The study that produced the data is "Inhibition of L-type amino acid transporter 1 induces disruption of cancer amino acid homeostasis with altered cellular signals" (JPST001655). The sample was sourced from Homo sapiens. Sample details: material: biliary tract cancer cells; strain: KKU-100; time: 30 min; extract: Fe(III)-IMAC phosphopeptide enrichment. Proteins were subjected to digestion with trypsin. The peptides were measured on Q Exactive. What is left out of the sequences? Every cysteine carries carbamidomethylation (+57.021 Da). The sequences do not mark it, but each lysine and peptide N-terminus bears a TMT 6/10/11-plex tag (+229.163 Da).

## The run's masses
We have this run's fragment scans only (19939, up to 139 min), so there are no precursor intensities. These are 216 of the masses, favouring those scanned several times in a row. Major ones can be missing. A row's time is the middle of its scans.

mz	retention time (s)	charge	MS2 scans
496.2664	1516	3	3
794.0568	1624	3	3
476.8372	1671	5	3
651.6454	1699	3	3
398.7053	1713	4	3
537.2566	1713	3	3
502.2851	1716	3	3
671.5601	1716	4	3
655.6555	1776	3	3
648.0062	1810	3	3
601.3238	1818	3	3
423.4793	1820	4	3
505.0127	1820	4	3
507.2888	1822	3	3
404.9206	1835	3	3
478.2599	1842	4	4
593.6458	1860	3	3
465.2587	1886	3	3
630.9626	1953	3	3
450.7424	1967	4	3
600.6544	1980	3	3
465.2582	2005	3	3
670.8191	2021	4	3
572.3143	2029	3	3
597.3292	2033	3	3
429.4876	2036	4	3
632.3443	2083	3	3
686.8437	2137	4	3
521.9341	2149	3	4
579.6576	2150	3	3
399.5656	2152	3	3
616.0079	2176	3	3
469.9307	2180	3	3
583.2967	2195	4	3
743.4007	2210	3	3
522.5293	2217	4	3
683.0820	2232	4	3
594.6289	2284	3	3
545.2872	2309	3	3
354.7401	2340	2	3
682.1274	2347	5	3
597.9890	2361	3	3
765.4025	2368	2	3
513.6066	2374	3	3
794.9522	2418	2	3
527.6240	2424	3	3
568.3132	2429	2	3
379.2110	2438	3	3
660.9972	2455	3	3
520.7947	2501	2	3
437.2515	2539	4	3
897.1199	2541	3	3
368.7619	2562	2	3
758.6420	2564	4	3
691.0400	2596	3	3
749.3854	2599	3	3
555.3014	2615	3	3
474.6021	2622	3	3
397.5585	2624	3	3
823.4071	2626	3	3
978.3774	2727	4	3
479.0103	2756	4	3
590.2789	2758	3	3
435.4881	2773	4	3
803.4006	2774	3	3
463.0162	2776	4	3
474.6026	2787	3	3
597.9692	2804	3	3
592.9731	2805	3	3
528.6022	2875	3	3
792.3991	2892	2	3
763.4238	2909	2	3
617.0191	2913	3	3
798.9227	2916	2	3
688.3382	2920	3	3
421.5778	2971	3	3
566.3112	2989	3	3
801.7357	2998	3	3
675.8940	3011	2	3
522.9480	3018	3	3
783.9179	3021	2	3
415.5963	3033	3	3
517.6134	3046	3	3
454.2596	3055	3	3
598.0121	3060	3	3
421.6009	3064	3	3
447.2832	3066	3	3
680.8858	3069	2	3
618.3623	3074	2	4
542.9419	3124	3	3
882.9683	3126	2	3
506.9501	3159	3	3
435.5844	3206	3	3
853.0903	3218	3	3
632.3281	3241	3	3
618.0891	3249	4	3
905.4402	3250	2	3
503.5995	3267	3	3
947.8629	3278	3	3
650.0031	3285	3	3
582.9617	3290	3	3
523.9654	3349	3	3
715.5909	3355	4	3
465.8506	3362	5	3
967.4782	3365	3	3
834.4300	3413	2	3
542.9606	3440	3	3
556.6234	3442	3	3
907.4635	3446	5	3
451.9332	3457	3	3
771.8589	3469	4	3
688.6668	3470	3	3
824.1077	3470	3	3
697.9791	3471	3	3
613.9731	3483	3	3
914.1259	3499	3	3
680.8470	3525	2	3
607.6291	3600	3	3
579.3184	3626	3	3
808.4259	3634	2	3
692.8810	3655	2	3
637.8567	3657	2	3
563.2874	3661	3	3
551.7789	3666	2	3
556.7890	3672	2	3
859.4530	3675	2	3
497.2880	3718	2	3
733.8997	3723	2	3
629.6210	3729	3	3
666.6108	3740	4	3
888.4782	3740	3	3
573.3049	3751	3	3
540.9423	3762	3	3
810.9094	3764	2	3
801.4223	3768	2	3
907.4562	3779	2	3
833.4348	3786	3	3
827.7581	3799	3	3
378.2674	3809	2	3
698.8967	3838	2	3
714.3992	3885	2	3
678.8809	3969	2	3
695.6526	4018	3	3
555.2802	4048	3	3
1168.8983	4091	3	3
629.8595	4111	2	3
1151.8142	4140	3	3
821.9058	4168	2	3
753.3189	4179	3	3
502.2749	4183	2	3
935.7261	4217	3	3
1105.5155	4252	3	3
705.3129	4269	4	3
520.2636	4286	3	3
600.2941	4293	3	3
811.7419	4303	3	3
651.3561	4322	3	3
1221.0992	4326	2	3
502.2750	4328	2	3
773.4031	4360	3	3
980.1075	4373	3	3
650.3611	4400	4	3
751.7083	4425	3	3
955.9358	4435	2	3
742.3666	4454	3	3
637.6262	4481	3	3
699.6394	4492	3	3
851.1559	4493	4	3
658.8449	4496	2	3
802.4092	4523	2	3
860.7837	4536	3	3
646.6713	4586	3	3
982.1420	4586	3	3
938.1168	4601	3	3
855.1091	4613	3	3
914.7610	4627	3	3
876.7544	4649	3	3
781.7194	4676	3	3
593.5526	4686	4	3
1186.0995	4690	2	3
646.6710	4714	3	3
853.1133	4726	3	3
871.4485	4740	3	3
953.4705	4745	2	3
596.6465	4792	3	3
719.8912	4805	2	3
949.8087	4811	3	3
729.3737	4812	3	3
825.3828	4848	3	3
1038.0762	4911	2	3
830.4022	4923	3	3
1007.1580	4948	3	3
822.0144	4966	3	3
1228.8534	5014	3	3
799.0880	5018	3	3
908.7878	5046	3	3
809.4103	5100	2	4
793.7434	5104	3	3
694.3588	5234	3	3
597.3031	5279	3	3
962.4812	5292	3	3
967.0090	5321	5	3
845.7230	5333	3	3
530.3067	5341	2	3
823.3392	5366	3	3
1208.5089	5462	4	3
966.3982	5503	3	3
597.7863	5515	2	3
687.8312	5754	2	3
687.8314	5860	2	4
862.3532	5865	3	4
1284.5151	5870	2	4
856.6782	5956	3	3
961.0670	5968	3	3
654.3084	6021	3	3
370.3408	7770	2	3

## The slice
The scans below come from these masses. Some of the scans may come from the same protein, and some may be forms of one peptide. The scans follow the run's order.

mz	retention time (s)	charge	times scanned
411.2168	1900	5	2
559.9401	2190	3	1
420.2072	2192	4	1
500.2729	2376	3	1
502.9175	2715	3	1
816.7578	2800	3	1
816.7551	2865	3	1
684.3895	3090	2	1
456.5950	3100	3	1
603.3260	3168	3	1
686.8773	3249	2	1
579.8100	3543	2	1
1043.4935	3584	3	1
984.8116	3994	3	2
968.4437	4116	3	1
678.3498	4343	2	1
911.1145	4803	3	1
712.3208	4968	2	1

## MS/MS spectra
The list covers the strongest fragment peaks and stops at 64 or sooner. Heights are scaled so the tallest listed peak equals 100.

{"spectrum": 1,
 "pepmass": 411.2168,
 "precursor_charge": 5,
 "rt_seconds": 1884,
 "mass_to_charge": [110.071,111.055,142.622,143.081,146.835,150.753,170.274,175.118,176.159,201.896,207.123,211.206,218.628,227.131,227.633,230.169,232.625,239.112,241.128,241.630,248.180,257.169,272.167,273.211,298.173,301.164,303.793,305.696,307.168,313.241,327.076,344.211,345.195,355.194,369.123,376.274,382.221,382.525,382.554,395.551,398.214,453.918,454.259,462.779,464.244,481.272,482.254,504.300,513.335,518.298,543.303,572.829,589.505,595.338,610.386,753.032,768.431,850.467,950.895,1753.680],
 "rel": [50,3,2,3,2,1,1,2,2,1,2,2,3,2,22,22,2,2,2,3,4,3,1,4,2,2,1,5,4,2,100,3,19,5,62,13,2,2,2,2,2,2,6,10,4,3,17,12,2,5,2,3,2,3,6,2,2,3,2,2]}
Interpretation: unassigned

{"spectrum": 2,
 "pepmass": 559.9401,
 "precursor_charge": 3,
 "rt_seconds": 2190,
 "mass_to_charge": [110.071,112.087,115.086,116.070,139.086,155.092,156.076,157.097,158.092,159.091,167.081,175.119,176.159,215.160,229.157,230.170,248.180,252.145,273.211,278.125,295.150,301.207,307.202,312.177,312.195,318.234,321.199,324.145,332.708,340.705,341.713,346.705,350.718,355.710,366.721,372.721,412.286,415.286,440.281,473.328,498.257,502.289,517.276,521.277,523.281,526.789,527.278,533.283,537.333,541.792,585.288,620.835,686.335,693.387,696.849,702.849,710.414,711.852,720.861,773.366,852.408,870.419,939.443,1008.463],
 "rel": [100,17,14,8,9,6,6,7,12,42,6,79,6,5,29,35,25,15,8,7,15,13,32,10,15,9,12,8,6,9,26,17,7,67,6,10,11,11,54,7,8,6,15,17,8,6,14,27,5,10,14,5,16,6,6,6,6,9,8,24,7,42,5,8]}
Interpretation: ARPSS(ph)PSTSWHR (95%)
Peak labels:
* 110.07 = H immonium
* 175.12 = y(1)
* 355.71 = b(5)-H3PO4++
* 440.28 = b(2)-NH3
* 159.09 = W immonium
* 870.42 = y(7)
* 230.17 = intact tag
* 229.16 = b(2)++
* 773.37 = y(6)
* 112.09 = R-NH3 immonium
* 686.34 = y(5)
* 312.20 = b(4)-H2O++
* 295.15 = y(2)-NH3
* 527.28 = parent-H3PO4+++
* 585.29 = y(4)
* 301.21 = b(1)
* 158.09 = y(1)-NH3
* 321.20 = b(4)++
* 312.18 = y(2)
* 541.79 = b(9)-H3PO4++
* 273.21 = a(1)
* 498.26 = y(3)
* 324.15 = internal WH
* 852.41 = y(7)-H2O
* 710.41 = b(5)-H3PO4
* 537.33 = b(3)-NH3
* 939.44 = y(8)-H3PO4

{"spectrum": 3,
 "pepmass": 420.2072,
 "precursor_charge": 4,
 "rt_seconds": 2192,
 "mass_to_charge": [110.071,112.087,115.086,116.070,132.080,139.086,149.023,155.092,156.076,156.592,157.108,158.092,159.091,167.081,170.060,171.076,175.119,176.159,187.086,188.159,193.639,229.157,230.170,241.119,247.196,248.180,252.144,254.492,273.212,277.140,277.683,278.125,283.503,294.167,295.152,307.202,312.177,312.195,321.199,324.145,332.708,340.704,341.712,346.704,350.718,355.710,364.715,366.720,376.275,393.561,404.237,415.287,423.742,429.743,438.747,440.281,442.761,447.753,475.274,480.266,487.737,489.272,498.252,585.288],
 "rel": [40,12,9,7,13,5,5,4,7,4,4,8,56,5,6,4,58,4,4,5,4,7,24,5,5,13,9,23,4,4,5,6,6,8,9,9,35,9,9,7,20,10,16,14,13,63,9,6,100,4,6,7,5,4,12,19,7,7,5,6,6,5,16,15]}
The same neutral mass as scan 2, at another charge and at about the same time. The peaks in common include scan 2's b(2)++, b(4)++, y(1), y(2), y(3) and y(4).
Interpretation: ARPSS(ph)PSTSWHR (70%); alternatively ARPS(ph)SPSTSWHR (25%)
Peak labels for the leading candidate:
* 355.71 = b(5)-H3PO4++
* 175.12 = y(1)
* 159.09 = W immonium
* 110.07 = H immonium
* 312.18 = y(2)
* 230.17 = intact tag
* 440.28 = b(2)-NH3
* 498.25 = y(3)
* 585.29 = y(4)
* 112.09 = R-NH3 immonium
* 312.20 = b(4)-H2O++
* 295.15 = y(2)-NH3
* 321.20 = b(4)++
* 294.17 = y(2)-H2O
* 158.09 = y(1)-NH3
* 447.75 = b(7)-H3PO4++
* 229.16 = b(2)++
* 324.15 = internal WH
* 487.74 = b(7)-H2O++
* 404.24 = b(6)-H3PO4++
* 241.12 = y(3)-NH3++
* 277.68 = b(3)++
* 157.11 = y(1)-H2O
* 273.21 = a(1)
* 156.59 = y(2)++

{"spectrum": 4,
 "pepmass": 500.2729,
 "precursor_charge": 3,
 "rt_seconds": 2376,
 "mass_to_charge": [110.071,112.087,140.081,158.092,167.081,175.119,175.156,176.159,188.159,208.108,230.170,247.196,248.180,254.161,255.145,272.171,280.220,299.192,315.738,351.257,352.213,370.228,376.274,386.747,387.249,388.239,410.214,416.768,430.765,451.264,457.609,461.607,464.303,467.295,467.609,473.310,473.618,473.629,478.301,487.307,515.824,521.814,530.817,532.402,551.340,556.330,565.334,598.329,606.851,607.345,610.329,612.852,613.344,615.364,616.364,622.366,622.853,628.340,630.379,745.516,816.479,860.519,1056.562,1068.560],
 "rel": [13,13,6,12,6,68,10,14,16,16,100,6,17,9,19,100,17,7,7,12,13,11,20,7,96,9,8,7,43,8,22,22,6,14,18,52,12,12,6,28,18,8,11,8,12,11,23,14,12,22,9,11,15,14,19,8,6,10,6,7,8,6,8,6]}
Interpretation: KADSLSS(ph)PR (95%); alternatively KADSLS(ph)SPR (5%)
Peak labels for the leading candidate:
* 230.17 = intact tag
* 272.17 = y(2)
* 387.25 = b(3)++
* 175.12 = y(1)
* 430.77 = b(4)++
* 487.31 = b(5)++
* 565.33 = b(7)-H3PO4++
* 255.15 = y(2)-NH3
* 467.61 = parent-H3PO4+++
* 112.09 = R-NH3 immonium
* 158.09 = y(1)-NH3
* 530.82 = b(6)++
* 628.34 = y(6)-H3PO4
* 254.16 = y(2)-H2O
* 521.81 = b(6)-H2O++
* 860.52 = b(4)
* 478.30 = b(5)-H2O++

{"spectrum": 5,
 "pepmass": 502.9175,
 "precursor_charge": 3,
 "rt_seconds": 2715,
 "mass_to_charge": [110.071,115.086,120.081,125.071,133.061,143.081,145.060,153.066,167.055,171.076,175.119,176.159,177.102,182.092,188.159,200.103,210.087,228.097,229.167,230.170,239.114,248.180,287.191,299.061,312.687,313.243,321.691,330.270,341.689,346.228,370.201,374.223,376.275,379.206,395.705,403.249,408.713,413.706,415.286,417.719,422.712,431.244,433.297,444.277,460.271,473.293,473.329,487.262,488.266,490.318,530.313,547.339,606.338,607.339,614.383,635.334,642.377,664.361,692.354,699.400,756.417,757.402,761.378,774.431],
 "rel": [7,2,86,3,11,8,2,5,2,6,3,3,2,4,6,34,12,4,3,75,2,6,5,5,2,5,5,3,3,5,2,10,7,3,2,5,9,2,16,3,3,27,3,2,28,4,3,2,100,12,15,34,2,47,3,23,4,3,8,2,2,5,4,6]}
Interpretation: GSGGFGS(ph)TGKN (90%); alternatively GSGGFGST(ph)GKN (10%)
Peak labels for the leading candidate:
* 488.27 = b(4)
* 120.08 = F immonium
* 230.17 = intact tag
* 607.34 = a(5)
* 547.34 = y(3)
* 460.27 = a(4)
* 431.24 = b(3)
* 635.33 = b(5)
* 415.29 = internal GK
* 530.31 = y(3)-NH3
* 490.32 = y(2)
* 133.06 = y(1)
* 374.22 = b(2)
* 692.35 = b(6)
* 774.43 = y(6)-H3PO4
* 287.19 = b(1)
* 403.25 = a(3)
* 346.23 = a(2)
* 473.29 = y(2)-NH3
* 761.38 = b(7)-H3PO4
* 664.36 = a(6)
* 145.06 = internal SG

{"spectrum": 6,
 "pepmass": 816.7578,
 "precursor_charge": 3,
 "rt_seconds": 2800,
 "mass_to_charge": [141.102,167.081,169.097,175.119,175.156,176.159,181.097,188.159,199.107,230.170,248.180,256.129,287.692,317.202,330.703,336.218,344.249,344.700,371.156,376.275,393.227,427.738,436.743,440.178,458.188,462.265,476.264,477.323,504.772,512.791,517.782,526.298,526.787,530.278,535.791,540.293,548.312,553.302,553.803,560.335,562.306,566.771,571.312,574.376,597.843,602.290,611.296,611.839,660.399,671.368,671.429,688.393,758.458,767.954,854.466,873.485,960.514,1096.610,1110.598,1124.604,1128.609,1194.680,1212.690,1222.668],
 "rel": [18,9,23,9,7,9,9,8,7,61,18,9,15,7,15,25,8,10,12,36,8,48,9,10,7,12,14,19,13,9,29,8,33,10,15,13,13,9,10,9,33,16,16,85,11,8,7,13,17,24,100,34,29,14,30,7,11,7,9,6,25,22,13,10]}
Interpretation: RSSQPS(ph)PTAVPASDSPPTK (98%)
Peak labels:
* 671.43 = y(4)
* 574.38 = y(3)
* 230.17 = intact tag
* 427.74 = b(6)-H3PO4++
* 376.28 = y(1)
* 688.39 = b(4)
* 562.31 = b(9)-H3PO4++
* 526.79 = b(8)-H3PO4++
* 854.47 = b(6)-H3PO4
* 758.46 = y(5)
* 336.22 = y(4)++
* 1128.61 = y(9)
* 671.37 = b(4)-NH3
* 169.10 = internal PA
* 477.32 = y(2)
* 141.10 = internal PA-CO
* 660.40 = a(4)
* 566.77 = b(8)-H2O++
* 287.69 = y(3)++
* 476.26 = b(7)-H3PO4++
* 611.84 = b(10)-H3PO4++
* 371.16 = internal PASD
* 960.51 = y(7)
* 344.70 = b(4)++
* 1222.67 = b(10)-H3PO4
* 560.34 = b(3)
* 181.10 = internal PT-H2O
* 1110.60 = y(9)-H2O
* 256.13 = internal PAS
* 602.29 = b(9)-H2O++
* 393.23 = b(5)++
* 873.49 = y(6)
* 199.11 = internal PT
* 458.19 = internal PASDS
* 611.30 = b(9)++

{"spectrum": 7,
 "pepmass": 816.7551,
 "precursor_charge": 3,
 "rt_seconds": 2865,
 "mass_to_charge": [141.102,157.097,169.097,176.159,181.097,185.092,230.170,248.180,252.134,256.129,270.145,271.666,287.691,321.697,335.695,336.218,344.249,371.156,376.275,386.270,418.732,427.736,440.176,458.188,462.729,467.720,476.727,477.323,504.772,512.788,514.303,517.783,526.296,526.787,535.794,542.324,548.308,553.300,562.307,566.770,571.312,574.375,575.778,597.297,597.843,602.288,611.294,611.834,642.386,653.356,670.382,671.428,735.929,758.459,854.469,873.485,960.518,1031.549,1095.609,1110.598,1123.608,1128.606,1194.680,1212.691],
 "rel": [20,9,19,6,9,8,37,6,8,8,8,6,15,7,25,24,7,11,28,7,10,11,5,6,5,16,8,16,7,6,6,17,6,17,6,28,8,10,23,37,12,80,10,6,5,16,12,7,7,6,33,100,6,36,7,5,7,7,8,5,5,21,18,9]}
Same precursor as scan 6. A modification may sit on another residue here, which would move the fragments between the two sites. Recurring here: that scan's y(3), y(3)++, y(4), y(4)++, y(5), y(6), y(7) and y(9).
Interpretation: RSS(ph)QPSPTAVPASDSPPTK (60%); alternatively RS(ph)SQPSPTAVPASDSPPTK (35%)
Peak labels for the leading candidate:
* 671.43 = y(4)
* 574.38 = y(3)
* 566.77 = b(8)-H2O++
* 230.17 = intact tag
* 758.46 = y(5)
* 670.38 = b(4)-H3PO4
* 376.28 = y(1)
* 542.32 = b(3)-H3PO4
* 335.70 = b(4)-H3PO4++
* 336.22 = y(4)++
* 562.31 = b(9)-H3PO4++
* 1128.61 = y(9)
* 141.10 = internal PA-CO
* 169.10 = internal PA
* 526.79 = b(8)-H3PO4++
* 467.72 = b(6)-H2O++
* 477.32 = y(2)
* 602.29 = b(9)-H2O++
* 287.69 = y(3)++
* 611.29 = b(9)++
* 371.16 = internal PASD
* 427.74 = b(6)-H3PO4++
* 553.30 = internal PSPTAV
* 575.78 = b(8)++
* 157.10 = internal PS-CO
* 476.73 = b(6)++
* 185.09 = internal PS
* 270.15 = internal PTA
* 256.13 = internal PAS
* 252.13 = internal PTA-H2O
* 960.52 = y(7)
* 386.27 = b(1)
* 854.47 = b(6)-H3PO4
* 611.83 = b(10)-H3PO4++
* 1031.55 = y(8)
* 271.67 = b(3)-H3PO4++
* 458.19 = internal PASDS
* 1110.60 = y(9)-H2O
* 873.49 = y(6)
* 1123.61 = b(9)-H3PO4

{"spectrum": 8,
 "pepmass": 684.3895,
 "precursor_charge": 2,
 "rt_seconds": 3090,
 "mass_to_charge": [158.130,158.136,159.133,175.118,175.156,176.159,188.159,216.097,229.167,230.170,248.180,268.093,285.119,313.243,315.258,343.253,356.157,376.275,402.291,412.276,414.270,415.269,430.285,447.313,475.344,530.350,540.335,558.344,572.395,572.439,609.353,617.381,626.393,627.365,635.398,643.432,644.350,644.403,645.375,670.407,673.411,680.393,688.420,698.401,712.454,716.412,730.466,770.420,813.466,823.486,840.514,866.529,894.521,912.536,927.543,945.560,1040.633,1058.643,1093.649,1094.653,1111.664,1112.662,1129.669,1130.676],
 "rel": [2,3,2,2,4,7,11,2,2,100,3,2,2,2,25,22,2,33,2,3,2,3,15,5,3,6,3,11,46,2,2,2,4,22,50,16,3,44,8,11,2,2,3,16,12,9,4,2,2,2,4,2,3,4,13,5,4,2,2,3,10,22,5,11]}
Interpretation: ISQS(ph)APVK (99%)
Peak labels:
* 230.17 = intact tag
* 635.40 = parent-H3PO4++
* 572.40 = y(3)
* 376.28 = y(1)
* 315.26 = a(1)
* 343.25 = b(1)
* 627.37 = b(4)-H3PO4
* 698.40 = b(5)-H3PO4
* 643.43 = y(4)
* 430.29 = b(2)
* 927.54 = y(7)-H3PO4
* 712.45 = y(5)-H3PO4
* 558.34 = b(3)
* 530.35 = a(3)
* 840.51 = y(6)-H3PO4
* 540.34 = b(3)-H2O
* 475.34 = y(2)
* 412.28 = b(2)-H2O
* 894.52 = b(7)-H3PO4
* 402.29 = a(2)
* 216.10 = internal SQ

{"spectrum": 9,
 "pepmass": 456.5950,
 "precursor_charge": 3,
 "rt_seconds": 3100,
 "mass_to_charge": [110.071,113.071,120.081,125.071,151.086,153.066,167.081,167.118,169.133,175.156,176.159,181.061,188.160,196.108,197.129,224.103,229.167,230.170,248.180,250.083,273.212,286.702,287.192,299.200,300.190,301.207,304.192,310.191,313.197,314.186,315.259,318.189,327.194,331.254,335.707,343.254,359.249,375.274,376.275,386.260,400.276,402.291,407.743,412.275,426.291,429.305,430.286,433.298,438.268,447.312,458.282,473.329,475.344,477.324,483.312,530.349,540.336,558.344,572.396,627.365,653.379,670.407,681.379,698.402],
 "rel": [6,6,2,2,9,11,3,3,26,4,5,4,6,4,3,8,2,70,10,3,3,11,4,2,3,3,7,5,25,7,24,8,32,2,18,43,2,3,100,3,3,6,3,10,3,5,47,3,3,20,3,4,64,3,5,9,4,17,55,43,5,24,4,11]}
The same neutral mass as scan 8, at another charge and at about the same time. The peaks in common include that scan's b(1), b(2), b(3), y(1), y(2) and y(3).
Interpretation: ISQS(ph)APVK (99%)
Peak labels:
* 376.28 = y(1)
* 230.17 = intact tag
* 475.34 = y(2)
* 572.40 = y(3)
* 430.29 = b(2)
* 627.37 = b(4)-H3PO4
* 343.25 = b(1)
* 169.13 = internal PV-CO
* 315.26 = a(1)
* 558.34 = b(3)
* 698.40 = b(5)-H3PO4
* 286.70 = y(3)++
* 412.28 = b(2)-H2O
* 530.35 = a(3)
* 402.29 = a(2)
* 540.34 = b(3)-H2O
* 197.13 = internal PV
* 359.25 = y(1)-NH3

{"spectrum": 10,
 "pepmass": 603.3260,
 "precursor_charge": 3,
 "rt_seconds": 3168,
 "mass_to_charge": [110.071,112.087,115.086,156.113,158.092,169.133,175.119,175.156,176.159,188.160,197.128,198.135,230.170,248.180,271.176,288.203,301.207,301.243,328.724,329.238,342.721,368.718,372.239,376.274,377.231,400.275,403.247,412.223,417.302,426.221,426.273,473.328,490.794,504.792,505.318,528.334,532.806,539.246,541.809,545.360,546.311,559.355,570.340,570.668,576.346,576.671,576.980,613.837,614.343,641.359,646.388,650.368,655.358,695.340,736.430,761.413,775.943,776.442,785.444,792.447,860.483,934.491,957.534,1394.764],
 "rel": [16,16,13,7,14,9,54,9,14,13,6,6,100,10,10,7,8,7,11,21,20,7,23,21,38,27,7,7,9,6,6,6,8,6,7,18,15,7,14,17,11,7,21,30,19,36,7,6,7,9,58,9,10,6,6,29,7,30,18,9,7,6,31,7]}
Interpretation: VAQRS(ph)PVDSGTILR (99%)
Peak labels:
* 230.17 = intact tag
* 646.39 = y(6)
* 175.12 = y(1)
* 377.23 = b(5)-H3PO4++
* 957.53 = y(9)
* 570.67 = parent-H3PO4+++
* 761.41 = y(7)
* 400.28 = b(2)
* 329.24 = b(1)
* 342.72 = b(4)++
* 528.33 = b(3)
* 112.09 = R-NH3 immonium
* 532.81 = b(8)-H3PO4++
* 158.09 = y(1)-NH3
* 655.36 = b(11)-H3PO4++
* 271.18 = y(2)-NH3
* 169.13 = internal PV-CO
* 288.20 = y(2)
* 301.24 = a(1)
* 860.48 = y(8)
* 559.36 = y(5)
* 426.22 = b(5)++
* 197.13 = internal PV
* 695.34 = b(11)-H2O++

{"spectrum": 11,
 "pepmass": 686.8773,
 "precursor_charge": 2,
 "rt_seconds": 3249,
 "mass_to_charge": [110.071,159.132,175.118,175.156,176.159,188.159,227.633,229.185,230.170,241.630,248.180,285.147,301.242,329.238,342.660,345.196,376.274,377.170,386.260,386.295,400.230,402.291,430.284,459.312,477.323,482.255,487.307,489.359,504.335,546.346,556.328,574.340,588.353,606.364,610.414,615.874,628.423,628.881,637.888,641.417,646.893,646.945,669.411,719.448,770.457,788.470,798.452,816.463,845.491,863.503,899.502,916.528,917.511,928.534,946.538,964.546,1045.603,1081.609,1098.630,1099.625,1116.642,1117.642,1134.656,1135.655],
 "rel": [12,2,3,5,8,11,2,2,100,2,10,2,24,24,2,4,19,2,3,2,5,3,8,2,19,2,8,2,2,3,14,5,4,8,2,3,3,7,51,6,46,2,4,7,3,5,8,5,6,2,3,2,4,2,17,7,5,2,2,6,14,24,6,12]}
Interpretation: VTGS(ph)LETK (99%)
Peak labels:
* 230.17 = intact tag
* 637.89 = parent-H3PO4++
* 301.24 = a(1)
* 329.24 = b(1)
* 376.27 = y(1)
* 477.32 = y(2)
* 946.54 = y(7)-H3PO4
* 556.33 = b(4)-H3PO4
* 798.45 = b(6)-H3PO4
* 487.31 = b(3)
* 430.28 = b(2)
* 606.36 = y(3)
* 719.45 = y(4)
* 845.49 = y(6)-H3PO4
* 788.47 = y(5)-H3PO4
* 669.41 = b(5)-H3PO4
* 588.35 = y(3)-H2O
* 899.50 = b(7)-H3PO4
* 402.29 = a(2)
* 459.31 = a(3)

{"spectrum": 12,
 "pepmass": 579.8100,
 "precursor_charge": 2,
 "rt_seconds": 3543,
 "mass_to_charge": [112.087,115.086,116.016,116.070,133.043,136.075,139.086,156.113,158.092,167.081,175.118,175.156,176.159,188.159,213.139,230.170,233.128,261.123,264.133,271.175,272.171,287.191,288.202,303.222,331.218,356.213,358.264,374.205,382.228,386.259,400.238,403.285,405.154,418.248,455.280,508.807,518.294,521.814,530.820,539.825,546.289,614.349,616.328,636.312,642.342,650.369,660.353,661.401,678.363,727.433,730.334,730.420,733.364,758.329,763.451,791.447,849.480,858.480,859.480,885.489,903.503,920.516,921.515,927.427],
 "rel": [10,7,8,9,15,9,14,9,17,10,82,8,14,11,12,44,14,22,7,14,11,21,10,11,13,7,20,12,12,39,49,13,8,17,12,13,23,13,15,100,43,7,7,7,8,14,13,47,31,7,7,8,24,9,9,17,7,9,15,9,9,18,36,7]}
Interpretation: TS(ph)PYILR (99%)
Peak labels:
* 175.12 = y(1)
* 400.24 = b(2)-H3PO4
* 661.40 = y(5)
* 230.17 = intact tag
* 158.09 = y(1)-NH3
* 530.82 = parent-H3PO4++
* 271.18 = y(2)-NH3
* 660.35 = b(4)-H3PO4
* 331.22 = b(1)
* 374.21 = internal PYI
* 303.22 = a(1)
* 112.09 = R-NH3 immonium
* 288.20 = y(2)
* 758.33 = b(4)
* 136.08 = Y immonium
* 730.42 = y(6)-H3PO4
* 730.33 = a(4)

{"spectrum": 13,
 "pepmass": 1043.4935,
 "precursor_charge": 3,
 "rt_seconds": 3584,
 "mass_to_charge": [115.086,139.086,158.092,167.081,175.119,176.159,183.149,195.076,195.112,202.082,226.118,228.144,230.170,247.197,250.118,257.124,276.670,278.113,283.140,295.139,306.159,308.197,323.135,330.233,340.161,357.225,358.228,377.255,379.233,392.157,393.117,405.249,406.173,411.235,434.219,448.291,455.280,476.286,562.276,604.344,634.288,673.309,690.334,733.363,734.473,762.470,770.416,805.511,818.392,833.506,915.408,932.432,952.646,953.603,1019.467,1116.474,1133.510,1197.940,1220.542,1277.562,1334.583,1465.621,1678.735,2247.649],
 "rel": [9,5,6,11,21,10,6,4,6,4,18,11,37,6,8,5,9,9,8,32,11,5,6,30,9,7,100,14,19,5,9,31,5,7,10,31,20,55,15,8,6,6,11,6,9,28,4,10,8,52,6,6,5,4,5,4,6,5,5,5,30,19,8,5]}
Interpretation: QPPPLAPQS(ph)PQGGVMGGSNSNQQQQMR (99%)
Peak labels:
* 358.23 = b(1)
* 476.29 = internal PPPLA
* 833.51 = b(6)
* 230.17 = intact tag
* 405.25 = internal PPPL
* 1334.58 = y(12)
* 330.23 = a(1)
* 762.47 = b(5)
* 175.12 = y(1)
* 455.28 = b(2)
* 379.23 = internal PPLA
* 1465.62 = y(13)
* 226.12 = internal PQ
* 562.28 = y(4)
* 690.33 = y(5)
* 306.16 = y(2)
* 434.22 = y(3)
* 805.51 = a(6)
* 393.12 = internal PQS(ph)
* 340.16 = internal PQGG
* 734.47 = a(5)
* 283.14 = internal PQG
* 604.34 = internal PPLAPQ
* 1678.74 = y(16)
* 818.39 = y(6)
* 1133.51 = y(9)
* 195.11 = internal PP
* 915.41 = y(7)-NH3
* 673.31 = y(5)-NH3
* 932.43 = y(7)
* 158.09 = y(1)-NH3
* 308.20 = internal PPL
* 1220.54 = y(10)
* 1019.47 = y(8)
* 257.12 = internal QQ
* 1277.56 = y(11)
* 1116.47 = y(9)-NH3
* 202.08 = internal SN

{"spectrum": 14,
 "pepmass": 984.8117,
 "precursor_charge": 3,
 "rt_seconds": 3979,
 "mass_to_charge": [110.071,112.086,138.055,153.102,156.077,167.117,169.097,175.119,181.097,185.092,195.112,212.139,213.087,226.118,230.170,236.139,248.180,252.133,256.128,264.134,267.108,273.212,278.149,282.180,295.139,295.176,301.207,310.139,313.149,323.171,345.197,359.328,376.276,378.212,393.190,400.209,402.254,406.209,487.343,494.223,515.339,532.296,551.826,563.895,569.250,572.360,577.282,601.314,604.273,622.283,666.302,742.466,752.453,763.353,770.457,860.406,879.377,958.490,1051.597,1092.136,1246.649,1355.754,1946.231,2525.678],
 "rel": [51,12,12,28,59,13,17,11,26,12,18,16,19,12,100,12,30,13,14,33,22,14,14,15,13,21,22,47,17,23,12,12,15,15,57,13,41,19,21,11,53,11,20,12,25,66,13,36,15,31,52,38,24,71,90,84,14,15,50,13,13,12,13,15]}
Interpretation: ATLGPTPTT(ph)PPQPPDPSQPPPGPMQH (50%); alternatively ATLGPTPT(ph)TPPQPPDPSQPPPGPMQH (30%); alternatively ATLGPTPTTPPQPPDPS(ph)QPPPGPMQH (5%)
Peak labels for the leading candidate:
* 230.17 = intact tag
* 770.46 = b(6)
* 860.41 = y(8)
* 763.35 = y(7)
* 572.36 = b(4)
* 156.08 = y(1)
* 515.34 = b(3)
* 666.30 = y(6)
* 110.07 = H immonium
* 1051.60 = b(9)-H3PO4
* 310.14 = internal PPD
* 402.25 = b(2)
* 742.47 = a(6)
* 622.28 = internal PPDPSQ
* 569.25 = y(5)
* 752.45 = b(6)-H2O
* 323.17 = internal PPQ
* 301.21 = b(1)
* 267.11 = y(2)-NH3
* 487.34 = a(3)
* 213.09 = internal PD
* 195.11 = internal PP
* 313.15 = internal PSQ
* 256.13 = internal GPT
* 273.21 = a(1)
* 295.14 = internal PSQ-H2O
* 167.12 = internal PP-CO
* 577.28 = internal PPPGPM
* 252.13 = internal PPG
* 185.09 = internal PS
* 226.12 = internal PQ
* 494.22 = internal PPDPS

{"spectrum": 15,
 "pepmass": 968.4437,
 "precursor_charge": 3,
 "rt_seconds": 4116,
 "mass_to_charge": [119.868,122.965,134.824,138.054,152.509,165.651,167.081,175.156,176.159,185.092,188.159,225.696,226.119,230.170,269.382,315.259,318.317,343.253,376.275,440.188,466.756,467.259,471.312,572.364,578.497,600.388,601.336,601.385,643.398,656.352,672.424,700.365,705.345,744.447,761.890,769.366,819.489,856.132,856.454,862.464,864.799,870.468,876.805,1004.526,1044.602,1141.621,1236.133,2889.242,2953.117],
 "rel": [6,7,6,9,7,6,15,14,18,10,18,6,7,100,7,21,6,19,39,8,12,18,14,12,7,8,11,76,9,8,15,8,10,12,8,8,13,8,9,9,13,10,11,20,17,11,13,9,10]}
Interpretation: LQTATMETS(ph)RS(ph)PS(ph)PQFAPQK (60%); alternatively LQTATMET(ph)SRS(ph)PS(ph)PQFAPQK (25%); alternatively LQTATMET(ph)S(ph)RSPS(ph)PQFAPQK (5%); alternatively LQTATMET(ph)S(ph)RS(ph)PSPQFAPQK (5%)
Peak labels for the leading candidate:
* 230.17 = intact tag
* 601.39 = y(3)
* 376.28 = y(1)
* 315.26 = a(1)
* 1004.53 = b(7)
* 343.25 = b(1)
* 1044.60 = y(7)
* 672.42 = y(4)
* 471.31 = b(2)
* 819.49 = y(5)
* 744.45 = b(5)
* 572.36 = b(3)
* 643.40 = b(4)

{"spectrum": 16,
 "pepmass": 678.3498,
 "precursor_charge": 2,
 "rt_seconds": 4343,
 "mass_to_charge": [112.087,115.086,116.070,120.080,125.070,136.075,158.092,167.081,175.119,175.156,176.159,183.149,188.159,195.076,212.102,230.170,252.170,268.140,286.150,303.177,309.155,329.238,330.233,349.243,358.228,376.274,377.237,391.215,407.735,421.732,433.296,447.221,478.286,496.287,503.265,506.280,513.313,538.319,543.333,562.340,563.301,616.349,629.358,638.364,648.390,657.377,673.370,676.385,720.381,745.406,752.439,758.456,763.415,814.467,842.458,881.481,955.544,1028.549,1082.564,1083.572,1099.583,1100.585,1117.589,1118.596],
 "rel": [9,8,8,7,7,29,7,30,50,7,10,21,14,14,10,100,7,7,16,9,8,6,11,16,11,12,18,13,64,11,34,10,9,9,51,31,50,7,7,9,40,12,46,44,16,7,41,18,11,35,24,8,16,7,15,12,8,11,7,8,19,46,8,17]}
Interpretation: FEGLS(ph)PLQR (99%)
Peak labels:
* 230.17 = intact tag
* 175.12 = y(1)
* 513.31 = y(4)
* 629.36 = parent-H3PO4++
* 563.30 = b(3)
* 745.41 = b(5)-H3PO4
* 506.28 = b(2)
* 752.44 = y(7)-H3PO4
* 676.39 = b(4)
* 377.24 = b(1)
* 286.15 = y(2)-NH3
* 349.24 = a(1)
* 648.39 = a(4)
* 842.46 = b(6)-H3PO4
* 881.48 = y(8)-H3PO4
* 496.29 = y(4)-NH3
* 303.18 = y(2)
* 112.09 = R-NH3 immonium
* 478.29 = a(2)
* 955.54 = b(7)-H3PO4
* 158.09 = y(1)-NH3
* 120.08 = F immonium

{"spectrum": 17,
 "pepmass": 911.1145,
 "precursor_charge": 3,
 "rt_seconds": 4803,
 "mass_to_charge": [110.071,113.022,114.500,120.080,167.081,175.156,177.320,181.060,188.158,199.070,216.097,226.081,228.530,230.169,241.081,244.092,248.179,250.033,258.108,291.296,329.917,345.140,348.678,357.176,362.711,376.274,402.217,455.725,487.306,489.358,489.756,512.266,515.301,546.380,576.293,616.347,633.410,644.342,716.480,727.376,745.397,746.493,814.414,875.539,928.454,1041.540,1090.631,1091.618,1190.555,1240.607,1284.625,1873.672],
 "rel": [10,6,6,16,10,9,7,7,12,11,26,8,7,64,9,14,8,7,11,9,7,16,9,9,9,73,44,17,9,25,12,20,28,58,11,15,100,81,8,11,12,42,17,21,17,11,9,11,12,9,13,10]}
Interpretation: GDLETS(ph)NLQDMQSQEISGLK (95%)
Peak labels:
* 633.41 = y(4)
* 644.34 = b(4)
* 376.27 = y(1)
* 230.17 = intact tag
* 546.38 = y(3)
* 402.22 = b(2)
* 746.49 = y(5)
* 515.30 = b(3)
* 216.10 = internal QS
* 489.36 = y(2)
* 875.54 = y(6)
* 814.41 = b(6)-H3PO4
* 928.45 = b(7)-H3PO4
* 345.14 = internal SQE
* 616.35 = a(4)
* 244.09 = internal QD
* 1284.63 = b(10)-H3PO4
* 745.40 = b(5)
* 258.11 = internal QE
* 1041.54 = b(8)-H3PO4
* 727.38 = b(5)-H2O
* 487.31 = a(3)
* 357.18 = internal LQD
* 1090.63 = y(8)

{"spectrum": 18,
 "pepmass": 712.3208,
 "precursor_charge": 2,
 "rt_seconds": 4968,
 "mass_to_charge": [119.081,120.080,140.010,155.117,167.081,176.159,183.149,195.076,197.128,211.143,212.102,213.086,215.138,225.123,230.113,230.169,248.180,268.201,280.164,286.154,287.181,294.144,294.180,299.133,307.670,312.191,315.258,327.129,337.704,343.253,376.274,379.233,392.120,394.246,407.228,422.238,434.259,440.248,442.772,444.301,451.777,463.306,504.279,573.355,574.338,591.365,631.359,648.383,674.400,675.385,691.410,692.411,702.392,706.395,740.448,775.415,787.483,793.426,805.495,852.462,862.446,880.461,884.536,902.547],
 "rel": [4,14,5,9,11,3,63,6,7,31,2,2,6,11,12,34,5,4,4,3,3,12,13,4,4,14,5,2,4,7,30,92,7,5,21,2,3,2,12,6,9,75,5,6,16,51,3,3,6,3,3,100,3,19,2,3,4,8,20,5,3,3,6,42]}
Interpretation: LTFDSSFS(ph)PN (99%)
Peak labels:
* 591.37 = b(3)
* 230.17 = intact tag
* 706.40 = b(4)
* 120.08 = F immonium
* 230.11 = y(2)
* 793.43 = b(5)
* 343.25 = b(1)
* 444.30 = b(2)
* 573.36 = b(3)-H2O
* 852.46 = a(6)
* 315.26 = a(1)
* 299.13 = y(3)-H3PO4
* 862.45 = b(6)-H2O
* 880.46 = b(6)
* 775.42 = b(5)-H2O
* 213.09 = y(2)-NH3
* 212.10 = y(2)-H2O

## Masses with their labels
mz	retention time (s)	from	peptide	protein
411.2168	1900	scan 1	unlabelled	-
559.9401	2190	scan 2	ARPSS(ph)PSTSWHR	MAP7D1
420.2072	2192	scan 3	ARPSS(ph)PSTSWHR (site uncertain)	MAP7D1
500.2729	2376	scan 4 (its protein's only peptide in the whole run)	KADSLSS(ph)PR (site uncertain)	BLTP3A (rests on one peptide)
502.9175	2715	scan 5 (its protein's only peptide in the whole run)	GSGGFGS(ph)TGKN (site uncertain)	DUT (or a close relative) (rests on one peptide)
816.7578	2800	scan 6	RSSQPS(ph)PTAVPASDSPPTK	MAP7D1
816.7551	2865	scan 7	RSS(ph)QPSPTAVPASDSPPTK (site uncertain)	MAP7D1
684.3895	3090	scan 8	ISQS(ph)APVK	YAP1
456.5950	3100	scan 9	ISQS(ph)APVK	YAP1
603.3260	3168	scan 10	VAQRS(ph)PVDSGTILR	CENPF
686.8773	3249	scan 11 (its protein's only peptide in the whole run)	VTGS(ph)LETK	VDAC1 (rests on one peptide)
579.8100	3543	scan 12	TS(ph)PYILR	CENPF
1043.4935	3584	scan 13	QPPPLAPQS(ph)PQGGVMGGSNSNQQQQMR	YAP1
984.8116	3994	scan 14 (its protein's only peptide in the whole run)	ATLGPTPTT(ph)PPQPPDPSQPPPGPMQH (site uncertain)	PPP1R11 (rests on one peptide)
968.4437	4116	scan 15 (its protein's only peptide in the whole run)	LQTATMETS(ph)RS(ph)PS(ph)PQFAPQK (site uncertain)	SHROOM2 (rests on one peptide)
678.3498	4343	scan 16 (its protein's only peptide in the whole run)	FEGLS(ph)PLQR	BOLA1 (rests on one peptide)
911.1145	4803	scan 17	GDLETS(ph)NLQDMQSQEISGLK	CENPF
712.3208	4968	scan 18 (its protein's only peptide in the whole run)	LTFDSSFS(ph)PN	VDAC1 (rests on one peptide)

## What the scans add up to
- Scans 2, 3, 6 and 7: 2 peptides of MAP7 domain-containing protein 1 (MAP7D1, Q3KQU3). These scans cover residues 111-129 and 465-476 of its 841 residues.
- Scans 8, 9 and 13: 2 peptides of Transcriptional coactivator YAP1 (YAP1, P46937). These scans cover residues 273-307 of its 504 residues.
- Scans 10, 12 and 17: 3 peptides of Centromere protein F (CENPF, P49454). These scans cover residues 1243-1262, 2997-3003 and 3050-3063 of its 3114 residues.
- Scans 11 and 18: 2 peptides of Non-selective voltage-gated ion channel VDAC1 (VDAC1, P21796). These scans cover residues 54-61 and 97-106 of its 283 residues.